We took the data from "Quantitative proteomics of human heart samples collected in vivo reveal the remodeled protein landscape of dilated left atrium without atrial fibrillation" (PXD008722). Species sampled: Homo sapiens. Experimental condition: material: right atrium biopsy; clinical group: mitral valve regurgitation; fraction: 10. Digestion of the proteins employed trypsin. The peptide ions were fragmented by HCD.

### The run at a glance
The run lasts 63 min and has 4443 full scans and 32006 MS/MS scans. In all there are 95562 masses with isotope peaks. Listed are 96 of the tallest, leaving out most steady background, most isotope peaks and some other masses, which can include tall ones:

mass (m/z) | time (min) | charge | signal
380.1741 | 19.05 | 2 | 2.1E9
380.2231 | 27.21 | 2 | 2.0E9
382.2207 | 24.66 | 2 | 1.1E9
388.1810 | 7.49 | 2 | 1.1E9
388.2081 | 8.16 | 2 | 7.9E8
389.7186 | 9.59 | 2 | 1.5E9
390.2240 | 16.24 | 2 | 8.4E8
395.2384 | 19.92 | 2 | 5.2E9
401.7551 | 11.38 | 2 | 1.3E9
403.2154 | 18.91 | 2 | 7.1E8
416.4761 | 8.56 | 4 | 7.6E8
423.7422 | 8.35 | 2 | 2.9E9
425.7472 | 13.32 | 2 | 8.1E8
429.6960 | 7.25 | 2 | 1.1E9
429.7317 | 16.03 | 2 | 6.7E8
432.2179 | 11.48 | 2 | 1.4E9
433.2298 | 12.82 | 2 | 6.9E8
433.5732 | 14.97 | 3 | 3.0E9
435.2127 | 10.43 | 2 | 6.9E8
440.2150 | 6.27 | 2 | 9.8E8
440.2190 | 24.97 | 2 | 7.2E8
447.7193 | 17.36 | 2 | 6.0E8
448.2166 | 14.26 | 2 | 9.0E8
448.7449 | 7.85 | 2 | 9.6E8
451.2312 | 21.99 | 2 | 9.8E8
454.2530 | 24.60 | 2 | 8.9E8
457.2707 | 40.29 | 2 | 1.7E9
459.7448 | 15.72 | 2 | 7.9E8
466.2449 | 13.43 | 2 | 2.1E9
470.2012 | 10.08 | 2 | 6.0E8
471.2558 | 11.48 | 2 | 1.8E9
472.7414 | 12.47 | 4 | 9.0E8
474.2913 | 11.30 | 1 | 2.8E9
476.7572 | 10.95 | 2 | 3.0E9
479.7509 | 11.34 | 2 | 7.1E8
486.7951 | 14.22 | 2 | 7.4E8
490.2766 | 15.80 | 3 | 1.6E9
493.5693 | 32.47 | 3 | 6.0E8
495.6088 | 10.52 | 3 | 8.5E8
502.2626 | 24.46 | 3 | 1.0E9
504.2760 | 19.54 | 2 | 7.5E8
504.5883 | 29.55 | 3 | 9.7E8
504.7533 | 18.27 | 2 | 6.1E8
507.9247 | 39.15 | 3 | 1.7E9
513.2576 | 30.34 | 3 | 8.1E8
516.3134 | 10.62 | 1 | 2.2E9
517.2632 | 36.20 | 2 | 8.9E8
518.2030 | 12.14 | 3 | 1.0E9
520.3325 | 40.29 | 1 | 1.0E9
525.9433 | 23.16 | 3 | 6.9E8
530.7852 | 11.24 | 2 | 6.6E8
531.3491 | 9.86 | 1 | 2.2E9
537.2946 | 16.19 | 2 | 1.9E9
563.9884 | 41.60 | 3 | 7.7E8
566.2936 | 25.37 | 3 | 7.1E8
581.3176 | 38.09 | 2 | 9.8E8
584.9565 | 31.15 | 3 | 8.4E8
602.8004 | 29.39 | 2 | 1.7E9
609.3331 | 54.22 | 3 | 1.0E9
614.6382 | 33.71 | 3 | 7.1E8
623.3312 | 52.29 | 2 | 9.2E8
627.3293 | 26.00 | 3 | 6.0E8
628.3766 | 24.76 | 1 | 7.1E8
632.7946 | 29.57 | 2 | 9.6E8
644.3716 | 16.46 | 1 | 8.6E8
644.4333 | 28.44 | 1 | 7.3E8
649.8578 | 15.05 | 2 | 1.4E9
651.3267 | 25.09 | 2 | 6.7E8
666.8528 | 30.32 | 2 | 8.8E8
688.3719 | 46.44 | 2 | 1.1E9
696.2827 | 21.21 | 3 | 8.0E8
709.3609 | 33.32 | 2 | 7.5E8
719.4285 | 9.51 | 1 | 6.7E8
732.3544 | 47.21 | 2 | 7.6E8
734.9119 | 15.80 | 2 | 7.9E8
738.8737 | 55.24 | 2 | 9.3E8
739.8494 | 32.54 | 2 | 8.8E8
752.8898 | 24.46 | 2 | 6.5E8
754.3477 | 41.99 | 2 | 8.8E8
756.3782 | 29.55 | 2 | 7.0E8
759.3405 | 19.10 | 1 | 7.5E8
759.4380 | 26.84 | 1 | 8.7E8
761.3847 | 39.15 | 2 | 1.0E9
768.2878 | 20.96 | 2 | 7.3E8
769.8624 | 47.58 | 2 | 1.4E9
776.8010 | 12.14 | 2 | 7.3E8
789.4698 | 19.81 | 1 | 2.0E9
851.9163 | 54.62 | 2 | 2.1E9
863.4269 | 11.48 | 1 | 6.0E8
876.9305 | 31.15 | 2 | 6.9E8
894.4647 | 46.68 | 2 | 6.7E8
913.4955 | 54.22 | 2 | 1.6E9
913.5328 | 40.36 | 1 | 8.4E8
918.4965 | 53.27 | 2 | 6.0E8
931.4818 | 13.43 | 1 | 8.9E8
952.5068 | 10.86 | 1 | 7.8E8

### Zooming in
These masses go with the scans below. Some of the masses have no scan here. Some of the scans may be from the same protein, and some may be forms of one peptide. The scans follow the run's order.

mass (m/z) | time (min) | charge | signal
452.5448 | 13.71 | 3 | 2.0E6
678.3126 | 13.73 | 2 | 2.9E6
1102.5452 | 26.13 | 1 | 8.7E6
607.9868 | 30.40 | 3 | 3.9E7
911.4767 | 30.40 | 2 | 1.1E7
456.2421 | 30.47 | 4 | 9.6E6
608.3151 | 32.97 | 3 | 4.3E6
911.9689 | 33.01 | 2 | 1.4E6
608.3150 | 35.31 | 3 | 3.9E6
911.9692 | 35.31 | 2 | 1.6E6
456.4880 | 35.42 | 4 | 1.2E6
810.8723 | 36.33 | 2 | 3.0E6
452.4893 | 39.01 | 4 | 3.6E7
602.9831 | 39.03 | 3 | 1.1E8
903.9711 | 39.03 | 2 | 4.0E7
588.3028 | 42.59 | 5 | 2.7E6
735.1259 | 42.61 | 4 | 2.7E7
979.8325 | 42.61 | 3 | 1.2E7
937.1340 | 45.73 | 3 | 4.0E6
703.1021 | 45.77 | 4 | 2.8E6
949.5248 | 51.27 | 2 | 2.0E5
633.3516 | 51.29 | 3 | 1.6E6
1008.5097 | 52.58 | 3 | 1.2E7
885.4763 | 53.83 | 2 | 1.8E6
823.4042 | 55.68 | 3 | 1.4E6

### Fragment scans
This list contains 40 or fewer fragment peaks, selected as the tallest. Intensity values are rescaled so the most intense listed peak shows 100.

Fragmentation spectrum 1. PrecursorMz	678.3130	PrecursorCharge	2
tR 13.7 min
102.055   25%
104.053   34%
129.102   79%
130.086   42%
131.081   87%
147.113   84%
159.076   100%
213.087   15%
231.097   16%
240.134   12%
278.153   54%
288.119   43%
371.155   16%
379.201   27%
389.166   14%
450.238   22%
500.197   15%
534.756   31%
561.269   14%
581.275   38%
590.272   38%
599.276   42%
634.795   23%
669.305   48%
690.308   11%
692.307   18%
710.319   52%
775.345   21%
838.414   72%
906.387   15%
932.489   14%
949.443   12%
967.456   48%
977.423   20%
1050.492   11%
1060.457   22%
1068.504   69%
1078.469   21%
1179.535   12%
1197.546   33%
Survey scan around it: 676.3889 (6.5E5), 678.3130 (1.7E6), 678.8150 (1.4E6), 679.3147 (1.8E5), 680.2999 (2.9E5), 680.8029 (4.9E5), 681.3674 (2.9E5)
Fragment matches:
- 159.076: b2
- 131.081: a2
- 147.113: y1
- 129.102: y1-H2O
- 838.414: y7
- 1068.504: y9
- 278.153: y2
- 710.319: y6
- 967.456: y8
- 669.305: p-H2O++
- 288.119: b3
- 599.276: y10++
- 130.086: y1-NH3
- 581.275: y5
- 590.272: y10-H2O++
- 104.053: imm. M
- 1197.546: y10
- 534.756: y9++
- 379.201: y3
- 102.055: imm. E
- 634.795: y11++
- 1060.457: b10-H2O
- 450.238: y4
- 775.345: b7
- 1078.469: b10
- 977.423: b9
- 692.307: y6-H2O
- 231.097: int. ET
- 371.155: b4-H2O
- 213.087: int. ET-H2O
- 500.197: b5-H2O
- 906.387: b8
- 389.166: b4
- 1179.535: y10-H2O
- 949.443: y8-H2O
- 1050.492: y9-H2O
Interpretation: SAETEKEMATMK (high, 99%)
From: Myosin-6 (MYH6, P13533) (or a close relative)

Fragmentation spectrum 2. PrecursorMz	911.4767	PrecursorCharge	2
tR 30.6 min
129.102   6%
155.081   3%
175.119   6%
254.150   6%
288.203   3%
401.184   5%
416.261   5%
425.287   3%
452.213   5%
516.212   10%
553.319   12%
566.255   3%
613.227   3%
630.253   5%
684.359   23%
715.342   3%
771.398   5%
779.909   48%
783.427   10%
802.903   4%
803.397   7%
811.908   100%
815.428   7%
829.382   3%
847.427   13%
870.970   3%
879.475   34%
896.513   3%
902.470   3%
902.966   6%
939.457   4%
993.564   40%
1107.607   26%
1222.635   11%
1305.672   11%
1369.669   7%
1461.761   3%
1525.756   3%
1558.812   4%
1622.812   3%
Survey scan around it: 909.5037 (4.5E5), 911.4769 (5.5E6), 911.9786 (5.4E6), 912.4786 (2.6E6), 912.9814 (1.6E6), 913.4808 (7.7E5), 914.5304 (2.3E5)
Fragment matches:
- 811.908: y14++
- 779.909: y14-CH4SO++
- 993.564: y8
- 879.475: p-CH4SO++
- 1107.607: y9
- 684.359: y5
- 847.427: y15++
- 553.319: y4
- 1222.635: y10
- 1305.672: y11-CH4SO
- 516.212: int. PGVM[Oxidation]D
- 783.427: y6
- 1369.669: y11
- 803.397: y14-NH3++
- 815.428: y15-CH4SO++
- 175.119: y1
- 902.966: p-NH3++
- 254.150: int. PGV
- 401.184: int. PGVM[Oxidation]
- 630.253: int. PGVM[Oxidation]DN
- 416.261: y3
- 802.903: y14-H2O++
- 1558.812: y14-CH4SO
- 1622.812: y14
- 155.081: int. PG
- 715.342: b7
- 902.470: p-H2O++
- 288.203: y2
- 896.513: y7
- 1461.761: y13-CH4SO
- 1525.756: y13
- 829.382: b8
Interpretation: KAPGVM[Oxidation]DNPLVMHQLR (high, 99%)
From: Myosin-6 (MYH6, P13533)

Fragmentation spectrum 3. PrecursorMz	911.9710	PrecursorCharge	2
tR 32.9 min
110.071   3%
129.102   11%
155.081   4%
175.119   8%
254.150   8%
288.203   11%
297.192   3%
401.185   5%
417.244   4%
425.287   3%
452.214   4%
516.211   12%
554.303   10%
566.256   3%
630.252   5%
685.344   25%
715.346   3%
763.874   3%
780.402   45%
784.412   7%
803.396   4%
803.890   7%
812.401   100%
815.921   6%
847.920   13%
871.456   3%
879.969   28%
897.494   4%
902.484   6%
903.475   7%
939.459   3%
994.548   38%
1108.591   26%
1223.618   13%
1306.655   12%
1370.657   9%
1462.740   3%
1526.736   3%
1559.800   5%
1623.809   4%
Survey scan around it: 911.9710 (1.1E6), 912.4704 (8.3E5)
Against scan 2, the neutral mass is about 0.99 Da heavier. Shared peaks include scan 2's b7, y1 and y2. Moved by the same mass: scan 2's y3 to 417.244, y4 to 554.303, y5 to 685.344, y6 to 784.412, y7 to 897.494.
Fragment matches:
- 812.401: y14++
- 780.402: y14-CH4SO++
- 994.548: y8
- 879.969: p-CH4SO++
- 1108.591: y9
- 685.344: y5
- 847.920: y15++
- 1223.618: y10
- 516.211: int. PGVM[Oxidation]D
- 1306.655: y11-CH4SO
- 288.203: y2
- 554.303: y4
- 1370.657: y11
- 254.150: int. PGV
- 175.119: y1
- 784.412: y6
- 803.890: y14-NH3++
- 815.921: y15-CH4SO++
- 401.185: int. PGVM[Oxidation]
- 1559.800: y14-CH4SO
- 630.252: int. PGVM[Oxidation]DN
- 417.244: y3
- 803.396: y14-H2O++
- 155.081: int. PG
- 897.494: y7
- 715.346: b7
- 763.874: y13++
- 1462.740: y13-CH4SO
- 297.192: b3
- 1526.736: y13
- 110.071: imm. H
Interpretation: KAPGVM[Oxidation]DNPLVMHQ[Deamidated]LR (high, 99%)
From: Myosin-6 (MYH6, P13533)

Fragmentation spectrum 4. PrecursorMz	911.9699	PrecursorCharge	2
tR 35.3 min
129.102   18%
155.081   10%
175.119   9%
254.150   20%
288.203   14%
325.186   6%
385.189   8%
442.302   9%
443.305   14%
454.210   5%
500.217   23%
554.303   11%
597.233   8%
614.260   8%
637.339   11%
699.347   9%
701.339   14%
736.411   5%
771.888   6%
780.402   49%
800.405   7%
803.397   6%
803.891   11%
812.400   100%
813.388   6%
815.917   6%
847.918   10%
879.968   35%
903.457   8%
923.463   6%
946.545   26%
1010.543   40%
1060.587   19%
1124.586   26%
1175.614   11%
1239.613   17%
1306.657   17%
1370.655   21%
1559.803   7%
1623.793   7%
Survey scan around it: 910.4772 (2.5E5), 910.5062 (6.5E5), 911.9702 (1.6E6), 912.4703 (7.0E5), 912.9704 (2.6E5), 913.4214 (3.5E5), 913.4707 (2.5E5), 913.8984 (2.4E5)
Same precursor as scan 3, but 2 min later. A modification may sit on another residue here, which would move the fragments between the two sites. Recurring here: scan 3's y1, y2, y4, y11, y14++ and y15++.
Fragment matches:
- 812.400: y14++
- 780.402: y14-CH4SO++
- 1010.543: y8
- 879.968: p-CH4SO++
- 946.545: y8-CH4SO
- 1124.586: y9
- 500.217: int. PGVMD
- 1370.655: y11
- 254.150: int. PGV
- 1060.587: y9-CH4SO
- 1239.613: y10
- 1306.657: y11-CH4SO
- 288.203: y2
- 701.339: y5
- 803.891: y14-NH3++
- 637.339: y5-CH4SO
- 1175.614: y10-CH4SO
- 554.303: y4
- 155.081: int. PG
- 847.918: y15++
- 175.119: y1
- 699.347: b7
- 903.457: p-NH3++
- 614.260: int. PGVMDN
- 385.189: int. PGVM
- 800.405: y6
- 1623.793: y14
- 1559.803: y14-CH4SO
- 815.917: y15-CH4SO++
- 813.388: b8
- 803.397: y14-H2O++
- 325.186: int. NPL
- 736.411: y6-CH4SO
Interpretation: KAPGVMDNPLVM[Oxidation]HQ[Deamidated]LR (high, 98%)
From: Myosin-6 (MYH6, P13533)

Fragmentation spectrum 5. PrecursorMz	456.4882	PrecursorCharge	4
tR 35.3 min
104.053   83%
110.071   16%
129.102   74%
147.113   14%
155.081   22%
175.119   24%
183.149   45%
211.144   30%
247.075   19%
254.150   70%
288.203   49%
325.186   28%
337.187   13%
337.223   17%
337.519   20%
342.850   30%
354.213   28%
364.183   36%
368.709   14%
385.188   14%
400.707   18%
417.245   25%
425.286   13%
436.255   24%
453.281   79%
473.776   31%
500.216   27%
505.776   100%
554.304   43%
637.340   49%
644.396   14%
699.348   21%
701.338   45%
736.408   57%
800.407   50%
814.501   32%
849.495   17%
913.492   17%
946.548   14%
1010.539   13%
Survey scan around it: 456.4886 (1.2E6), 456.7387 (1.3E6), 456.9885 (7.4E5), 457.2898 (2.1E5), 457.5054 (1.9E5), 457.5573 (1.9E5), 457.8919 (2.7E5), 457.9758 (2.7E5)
Same neutral mass as scan 4, in a different charge state and at about the same time. The peaks in common include scan 4's b7, y1, y2, y4, y5, y6 and y8.
Fragment matches:
- 505.776: y8++
- 104.053: imm. M
- 453.281: b5
- 254.150: int. PGV
- 736.408: y6-CH4SO
- 800.407: y6
- 637.340: y5-CH4SO
- 288.203: y2
- 701.338: y5
- 183.149: int. PL-CO
- 554.304: y4
- 473.776: y8-CH4SO++
- 211.144: int. PL
- 325.186: int. NPL
- 354.213: b4
- 500.216: int. PGVMD
- 417.245: y3
- 436.255: b5-NH3
- 175.119: y1
- 155.081: int. PG
- 699.348: b7
- 337.519: y8+++
- 247.075: int. MD
- 400.707: y6++
- 849.495: y7-CH4SO
- 913.492: y7
- 110.071: imm. H
- 385.188: int. PGVM
- 946.548: y8-CH4SO
- 368.709: y6-CH4SO++
- 1010.539: y8
- 337.187: b4-NH3
- 425.286: a5
Interpretation: KAPGVMDNPLVM[Oxidation]HQ[Deamidated]LR (high, 99%)
From: Myosin-6 (MYH6, P13533)

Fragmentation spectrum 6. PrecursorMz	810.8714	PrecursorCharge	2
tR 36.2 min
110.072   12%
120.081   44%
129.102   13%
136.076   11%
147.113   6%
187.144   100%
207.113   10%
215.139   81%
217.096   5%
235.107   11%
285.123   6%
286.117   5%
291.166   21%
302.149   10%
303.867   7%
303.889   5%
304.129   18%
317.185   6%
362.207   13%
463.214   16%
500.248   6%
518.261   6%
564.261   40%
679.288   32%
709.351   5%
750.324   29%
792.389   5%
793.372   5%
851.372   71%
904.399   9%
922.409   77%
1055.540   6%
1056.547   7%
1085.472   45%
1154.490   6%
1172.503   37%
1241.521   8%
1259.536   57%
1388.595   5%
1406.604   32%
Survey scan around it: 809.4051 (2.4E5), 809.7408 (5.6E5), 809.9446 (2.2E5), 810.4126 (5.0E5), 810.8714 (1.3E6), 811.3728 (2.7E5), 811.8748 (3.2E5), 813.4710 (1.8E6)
Fragment matches:
- 187.144: a2
- 215.139: b2
- 922.409: y10
- 851.372: y9
- 1259.536: y13
- 1085.472: y11
- 120.081: imm. F
- 564.261: y6
- 1172.503: y12
- 1406.604: y14
- 679.288: y7
- 750.324: y8
- 291.166: y3
- 463.214: y5
- 362.207: b3
- 129.102: y1-H2O
- 136.076: imm. Y
- 235.107: int. FS
- 207.113: int. FS-CO
- 904.399: y10-H2O
- 1241.521: y13-H2O
- 1154.490: y12-H2O
- 518.261: b5-H2O
- 147.113: y1
- 1388.595: y14-H2O
- 217.096: int. FS-H2O
Interpretation: TLFSSYATADTGDSGK (high, 99%)
From: Myosin-6 (MYH6, P13533)

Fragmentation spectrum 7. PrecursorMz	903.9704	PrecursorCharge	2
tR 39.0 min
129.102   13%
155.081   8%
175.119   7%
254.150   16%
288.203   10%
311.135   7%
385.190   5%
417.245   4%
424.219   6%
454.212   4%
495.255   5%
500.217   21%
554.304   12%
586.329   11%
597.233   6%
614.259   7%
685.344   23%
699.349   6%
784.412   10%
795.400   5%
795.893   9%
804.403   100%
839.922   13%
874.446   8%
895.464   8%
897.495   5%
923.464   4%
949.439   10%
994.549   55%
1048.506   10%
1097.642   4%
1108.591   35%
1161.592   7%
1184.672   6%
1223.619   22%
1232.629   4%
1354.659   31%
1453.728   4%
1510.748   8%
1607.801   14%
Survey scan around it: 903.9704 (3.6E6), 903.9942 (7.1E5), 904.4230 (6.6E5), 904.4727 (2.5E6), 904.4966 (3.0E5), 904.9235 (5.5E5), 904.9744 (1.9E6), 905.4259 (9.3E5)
Against scan 5, the neutral mass is about 16.00 Da lighter. The peaks in common include that scan's b7, y1, y2, y3 and y4. Moved by the same mass: that scan's y5 to 685.344, y6 to 784.412, y7 to 897.495, y8 to 994.549.
Fragment matches:
- 804.403: y14++
- 994.549: y8
- 1108.591: y9
- 1354.659: y11
- 685.344: y5
- 1223.619: y10
- 500.217: int. PGVMD
- 254.150: int. PGV
- 1607.801: y14
- 839.922: y15++
- 554.304: y4
- 784.412: y6
- 288.203: y2
- 795.893: y14-NH3++
- 1510.748: y13
- 155.081: int. PG
- 895.464: p-NH3++
- 175.119: y1
- 614.259: int. PGVMDN
- 699.349: b7
- 385.190: int. PGVM
- 897.495: y7
- 795.400: y14-H2O++
- 417.245: y3
- 1453.728: y12
Interpretation: KAPGVMDNPLVMHQ[Deamidated]LR (high, 99%)
From: Myosin-6 (MYH6, P13533)

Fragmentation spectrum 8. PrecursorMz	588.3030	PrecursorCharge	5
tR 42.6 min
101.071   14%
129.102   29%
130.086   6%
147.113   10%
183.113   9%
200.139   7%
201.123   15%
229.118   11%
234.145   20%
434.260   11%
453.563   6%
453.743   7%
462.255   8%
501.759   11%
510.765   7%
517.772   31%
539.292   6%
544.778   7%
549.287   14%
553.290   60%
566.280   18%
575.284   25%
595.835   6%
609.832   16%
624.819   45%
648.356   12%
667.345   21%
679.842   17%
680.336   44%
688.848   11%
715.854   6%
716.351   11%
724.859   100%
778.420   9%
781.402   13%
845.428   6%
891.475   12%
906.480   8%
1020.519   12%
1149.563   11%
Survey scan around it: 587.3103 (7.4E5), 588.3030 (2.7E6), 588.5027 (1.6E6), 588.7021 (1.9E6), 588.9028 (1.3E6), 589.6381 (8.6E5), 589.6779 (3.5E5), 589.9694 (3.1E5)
Fragment matches:
- 724.859: b13++
- 553.290: b10++
- 624.819: y11++
- 680.336: y12-NH3++
- 517.772: b9++
- 129.102: y1-H2O
- 575.284: y10++
- 667.345: b12++
- 234.145: y2
- 566.280: y10-H2O++
- 679.842: y12-H2O++
- 609.832: b11++
- 201.123: int. SL
- 101.071: imm. Q
- 549.287: y5
- 781.402: b14++
- 891.475: y8
- 1020.519: y9
- 648.356: y6
- 688.848: y12++
- 434.260: y4
- 501.759: y9-H2O++
- 716.351: b13-NH3++
- 229.118: int. LD
- 1149.563: y10
- 147.113: y1
- 183.113: b2-NH3
- 778.420: b7
- 906.480: b8
- 510.765: y9++
- 544.778: b10-NH3++
- 453.743: b8++
- 200.139: b2
- 845.428: b15++
- 130.086: y1-NH3
- 715.854: b13-H2O++
Interpretation: KALQEAHQQALDDLQVEEDKVN[Deamidated]SLSK (high, 99%)
From: Myosin-6 (MYH6, P13533)

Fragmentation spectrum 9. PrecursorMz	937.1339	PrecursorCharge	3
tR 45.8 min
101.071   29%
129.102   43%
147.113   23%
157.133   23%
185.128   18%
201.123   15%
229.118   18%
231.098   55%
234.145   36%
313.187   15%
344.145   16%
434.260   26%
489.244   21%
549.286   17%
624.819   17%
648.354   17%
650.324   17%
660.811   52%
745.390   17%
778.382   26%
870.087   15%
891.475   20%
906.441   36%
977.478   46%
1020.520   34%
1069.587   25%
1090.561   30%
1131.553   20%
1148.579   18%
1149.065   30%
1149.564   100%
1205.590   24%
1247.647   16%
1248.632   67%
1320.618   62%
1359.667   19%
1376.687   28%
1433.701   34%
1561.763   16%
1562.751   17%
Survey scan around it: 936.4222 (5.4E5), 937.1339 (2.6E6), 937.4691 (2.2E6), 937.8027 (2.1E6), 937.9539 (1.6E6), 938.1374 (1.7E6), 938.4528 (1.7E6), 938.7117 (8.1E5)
Compared with scan 8, the neutral mass is about 128.10 Da lighter. The peaks in common include that scan's y2, y4, y5, y6, y8, y9, y10 and y11++. Moved by the same mass, divided by the ion's charge: that scan's b7 to 650.324 (b6 here), b8 to 778.382 (b7 here), b10++ to 489.244 (b9++ here), b13++ to 660.811 (b12++ here).
Fragment matches:
- 1149.564: y10
- 1248.632: y11
- 1320.618: b12
- 660.811: b12++
- 977.478: b9
- 129.102: y1-H2O
- 234.145: y2
- 906.441: b8
- 1433.701: b13
- 1020.520: y9
- 1090.561: b10
- 1149.065: y20++
- 101.071: imm. Q
- 1376.687: y12
- 434.260: y4
- 778.382: b7
- 1205.590: b11
- 147.113: y1
- 157.133: a2
- 489.244: b9++
- 1131.553: y10-H2O
- 891.475: y8
- 1359.667: y12-NH3
- 229.118: int. LD
- 185.128: b2
- 549.286: y5
- 650.324: b6
- 745.390: y13++
- 648.354: y6
- 624.819: y11++
- 1561.763: b14
- 344.145: int. LDD
- 313.187: b3
- 201.123: int. SL
Interpretation: ALQEAHQQALDDLQVEEDKVN[Deamidated]SLSK (high, 99%)
From: Myosin-6 (MYH6, P13533)

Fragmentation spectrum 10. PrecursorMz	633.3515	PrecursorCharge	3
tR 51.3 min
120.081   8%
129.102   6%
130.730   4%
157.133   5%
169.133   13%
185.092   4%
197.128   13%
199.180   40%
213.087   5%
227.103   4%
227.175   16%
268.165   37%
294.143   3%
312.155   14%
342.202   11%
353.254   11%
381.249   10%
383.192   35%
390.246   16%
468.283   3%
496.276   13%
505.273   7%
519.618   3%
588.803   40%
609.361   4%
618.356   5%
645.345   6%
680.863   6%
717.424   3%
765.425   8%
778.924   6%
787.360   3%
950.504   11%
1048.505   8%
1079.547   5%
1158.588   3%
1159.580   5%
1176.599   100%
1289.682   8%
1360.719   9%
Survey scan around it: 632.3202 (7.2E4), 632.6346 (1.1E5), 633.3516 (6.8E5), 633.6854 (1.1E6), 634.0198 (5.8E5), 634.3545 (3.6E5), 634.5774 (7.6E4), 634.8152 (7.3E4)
Fragment matches:
- 1176.599: y10
- 199.180: a2
- 588.803: y10++
- 268.165: int. PVA
- 383.192: int. N[Deamidated]PVA
- 227.175: b2
- 390.246: y3
- 312.155: int. N[Deamidated]PV
- 197.128: int. PV
- 169.133: int. PV-CO
- 342.202: b3
- 950.504: y8
- 381.249: int. PVAI
- 1360.719: y12
- 120.081: imm. F
- 1289.682: y11
- 765.425: y6
- 505.273: y4
- 645.345: y11++
- 680.863: y12++
- 778.924: y14++
- 129.102: y1-H2O
- 213.087: int. N[Deamidated]P
- 1159.580: y10-NH3
- 1079.547: y9
- 618.356: y5
- 227.103: int. PE
- 609.361: b6
- 185.092: int. N[Deamidated]P-CO
- 1158.588: y10-H2O
- 519.618: y14+++
Interpretation: ILN[Deamidated]PVAIPEGQFIDSRK (high, 99%)
From: Myosin-6 (MYH6, P13533)

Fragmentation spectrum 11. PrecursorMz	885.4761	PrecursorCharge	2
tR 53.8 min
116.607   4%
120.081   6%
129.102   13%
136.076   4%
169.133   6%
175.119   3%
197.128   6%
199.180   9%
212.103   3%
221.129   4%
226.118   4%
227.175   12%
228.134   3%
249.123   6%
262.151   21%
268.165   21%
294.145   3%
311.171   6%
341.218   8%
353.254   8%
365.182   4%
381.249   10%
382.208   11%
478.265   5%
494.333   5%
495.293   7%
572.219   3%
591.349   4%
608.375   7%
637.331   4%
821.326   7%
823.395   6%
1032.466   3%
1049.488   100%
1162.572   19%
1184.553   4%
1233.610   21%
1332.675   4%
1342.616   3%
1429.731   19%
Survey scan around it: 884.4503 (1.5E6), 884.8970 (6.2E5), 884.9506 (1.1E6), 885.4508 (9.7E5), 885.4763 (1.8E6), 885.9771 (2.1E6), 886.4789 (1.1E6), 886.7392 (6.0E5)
Relative to scan 10, the neutral mass is about 128.10 Da lighter. Recurring here: scan 10's b2. Shifted by that mass: scan 10's y3 to 262.151 (y2 here), y6 to 637.331 (y5 here).
Fragment matches:
- 1049.488: y9
- 262.151: y2
- 1233.610: y11
- 268.165: int. PVA
- 1429.731: y13
- 1162.572: y10
- 227.175: b2
- 382.208: int. NPVA
- 381.249: int. PVAI
- 199.180: a2
- 341.218: b3
- 608.375: b6
- 120.081: imm. F
- 197.128: int. PV
- 169.133: int. PV-CO
- 823.395: y7
- 311.171: int. NPV
- 1332.675: y12
- 591.349: b6-NH3
- 637.331: y5
- 212.103: int. NP
- 175.119: y1
- 228.134: int. LN
- 1032.466: y9-NH3
Interpretation: ILNPVAIPEGQ[Deamidated]FIDSR (fairly high, 95%)
From: Myosin-6 (MYH6, P13533)

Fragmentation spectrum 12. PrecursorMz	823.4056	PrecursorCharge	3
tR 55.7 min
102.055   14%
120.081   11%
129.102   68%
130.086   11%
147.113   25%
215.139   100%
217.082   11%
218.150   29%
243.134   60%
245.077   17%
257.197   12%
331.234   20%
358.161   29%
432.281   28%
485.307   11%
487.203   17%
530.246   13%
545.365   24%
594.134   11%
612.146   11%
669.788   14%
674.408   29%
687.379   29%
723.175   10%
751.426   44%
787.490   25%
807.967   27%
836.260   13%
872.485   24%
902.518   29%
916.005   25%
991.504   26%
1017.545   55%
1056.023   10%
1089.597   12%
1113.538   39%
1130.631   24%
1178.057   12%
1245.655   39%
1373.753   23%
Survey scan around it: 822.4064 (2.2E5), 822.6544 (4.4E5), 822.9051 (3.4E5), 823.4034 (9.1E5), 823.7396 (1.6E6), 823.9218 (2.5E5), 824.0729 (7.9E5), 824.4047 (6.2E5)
Fragment matches:
- 215.139: a2
- 129.102: y1-H2O
- 243.134: b2
- 1017.545: y9
- 751.426: y13++
- 1113.538: y19++
- 1245.655: y11
- 687.379: y12++
- 674.408: y6
- 358.161: b3
- 902.518: y8
- 218.150: y2
- 432.281: y4
- 807.967: y14++
- 991.504: y17++
- 916.005: y16++
- 147.113: y1
- 787.490: y7
- 545.365: y5
- 1130.631: y10
- 872.485: y15++
- 1373.753: y12
- 331.234: y3
- 487.203: b4
- 245.077: int. ED
- 102.055: imm. E
- 669.788: b11++
- 836.260: b7-H2O
- 1178.057: y20++
- 257.197: int. KK
- 130.086: y1-NH3
- 217.082: int. SE
- 485.307: int. LKKD
- 1056.023: y18++
Interpretation: LEDEC[Trioxidation]SELKKDIDDLELTLAK (fairly high, 90%)
From: Myosin-6 (MYH6, P13533) (or a close relative)

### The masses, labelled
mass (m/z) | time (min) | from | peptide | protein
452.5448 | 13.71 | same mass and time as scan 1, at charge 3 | SAETEKEMATMK | MYH6 (or a close relative)
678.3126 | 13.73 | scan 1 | SAETEKEMATMK | MYH6 (or a close relative)
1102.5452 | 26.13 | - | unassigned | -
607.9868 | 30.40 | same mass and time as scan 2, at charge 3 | KAPGVM[Oxidation]DNPLVMHQLR | MYH6
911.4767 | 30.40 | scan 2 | KAPGVM[Oxidation]DNPLVMHQLR | MYH6
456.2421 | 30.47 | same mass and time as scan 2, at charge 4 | KAPGVM[Oxidation]DNPLVMHQLR | MYH6
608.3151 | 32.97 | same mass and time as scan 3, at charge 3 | KAPGVM[Oxidation]DNPLVMHQ[Deamidated]LR | MYH6
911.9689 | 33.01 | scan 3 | KAPGVM[Oxidation]DNPLVMHQ[Deamidated]LR | MYH6
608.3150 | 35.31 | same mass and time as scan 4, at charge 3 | KAPGVMDNPLVM[Oxidation]HQ[Deamidated]LR | MYH6
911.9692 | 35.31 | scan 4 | KAPGVMDNPLVM[Oxidation]HQ[Deamidated]LR | MYH6
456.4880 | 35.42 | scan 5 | KAPGVMDNPLVM[Oxidation]HQ[Deamidated]LR | MYH6
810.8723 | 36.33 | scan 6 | TLFSSYATADTGDSGK | MYH6
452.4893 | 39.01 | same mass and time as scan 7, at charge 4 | KAPGVMDNPLVMHQ[Deamidated]LR | MYH6
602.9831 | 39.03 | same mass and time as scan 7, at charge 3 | KAPGVMDNPLVMHQ[Deamidated]LR | MYH6
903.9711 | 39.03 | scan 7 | KAPGVMDNPLVMHQ[Deamidated]LR | MYH6
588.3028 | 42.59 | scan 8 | KALQEAHQQALDDLQVEEDKVN[Deamidated]SLSK | MYH6
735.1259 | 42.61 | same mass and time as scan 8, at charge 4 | KALQEAHQQALDDLQVEEDKVN[Deamidated]SLSK | MYH6
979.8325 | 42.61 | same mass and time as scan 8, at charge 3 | KALQEAHQQALDDLQVEEDKVN[Deamidated]SLSK | MYH6
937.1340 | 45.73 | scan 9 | ALQEAHQQALDDLQVEEDKVN[Deamidated]SLSK | MYH6
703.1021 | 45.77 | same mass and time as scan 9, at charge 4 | ALQEAHQQALDDLQVEEDKVN[Deamidated]SLSK | MYH6
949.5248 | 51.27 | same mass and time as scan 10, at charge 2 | ILN[Deamidated]PVAIPEGQFIDSRK | MYH6
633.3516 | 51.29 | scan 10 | ILN[Deamidated]PVAIPEGQFIDSRK | MYH6
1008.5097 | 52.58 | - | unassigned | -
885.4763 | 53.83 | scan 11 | ILNPVAIPEGQ[Deamidated]FIDSR | MYH6
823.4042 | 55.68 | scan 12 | LEDEC[Trioxidation]SELKKDIDDLELTLAK | MYH6 (or a close relative)

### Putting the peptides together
- Scans 1, 2, 3, 4, 5, 6, 7, 8, 9, 10, 11 and 12: 8 peptides of Myosin-6 (MYH6, P13533). These scans cover residues 620-635, 681-696, 726-742, 844-855, 945-965 and 999-1024 of its 1939 residues. 2 of the peptides could also come from a close relative.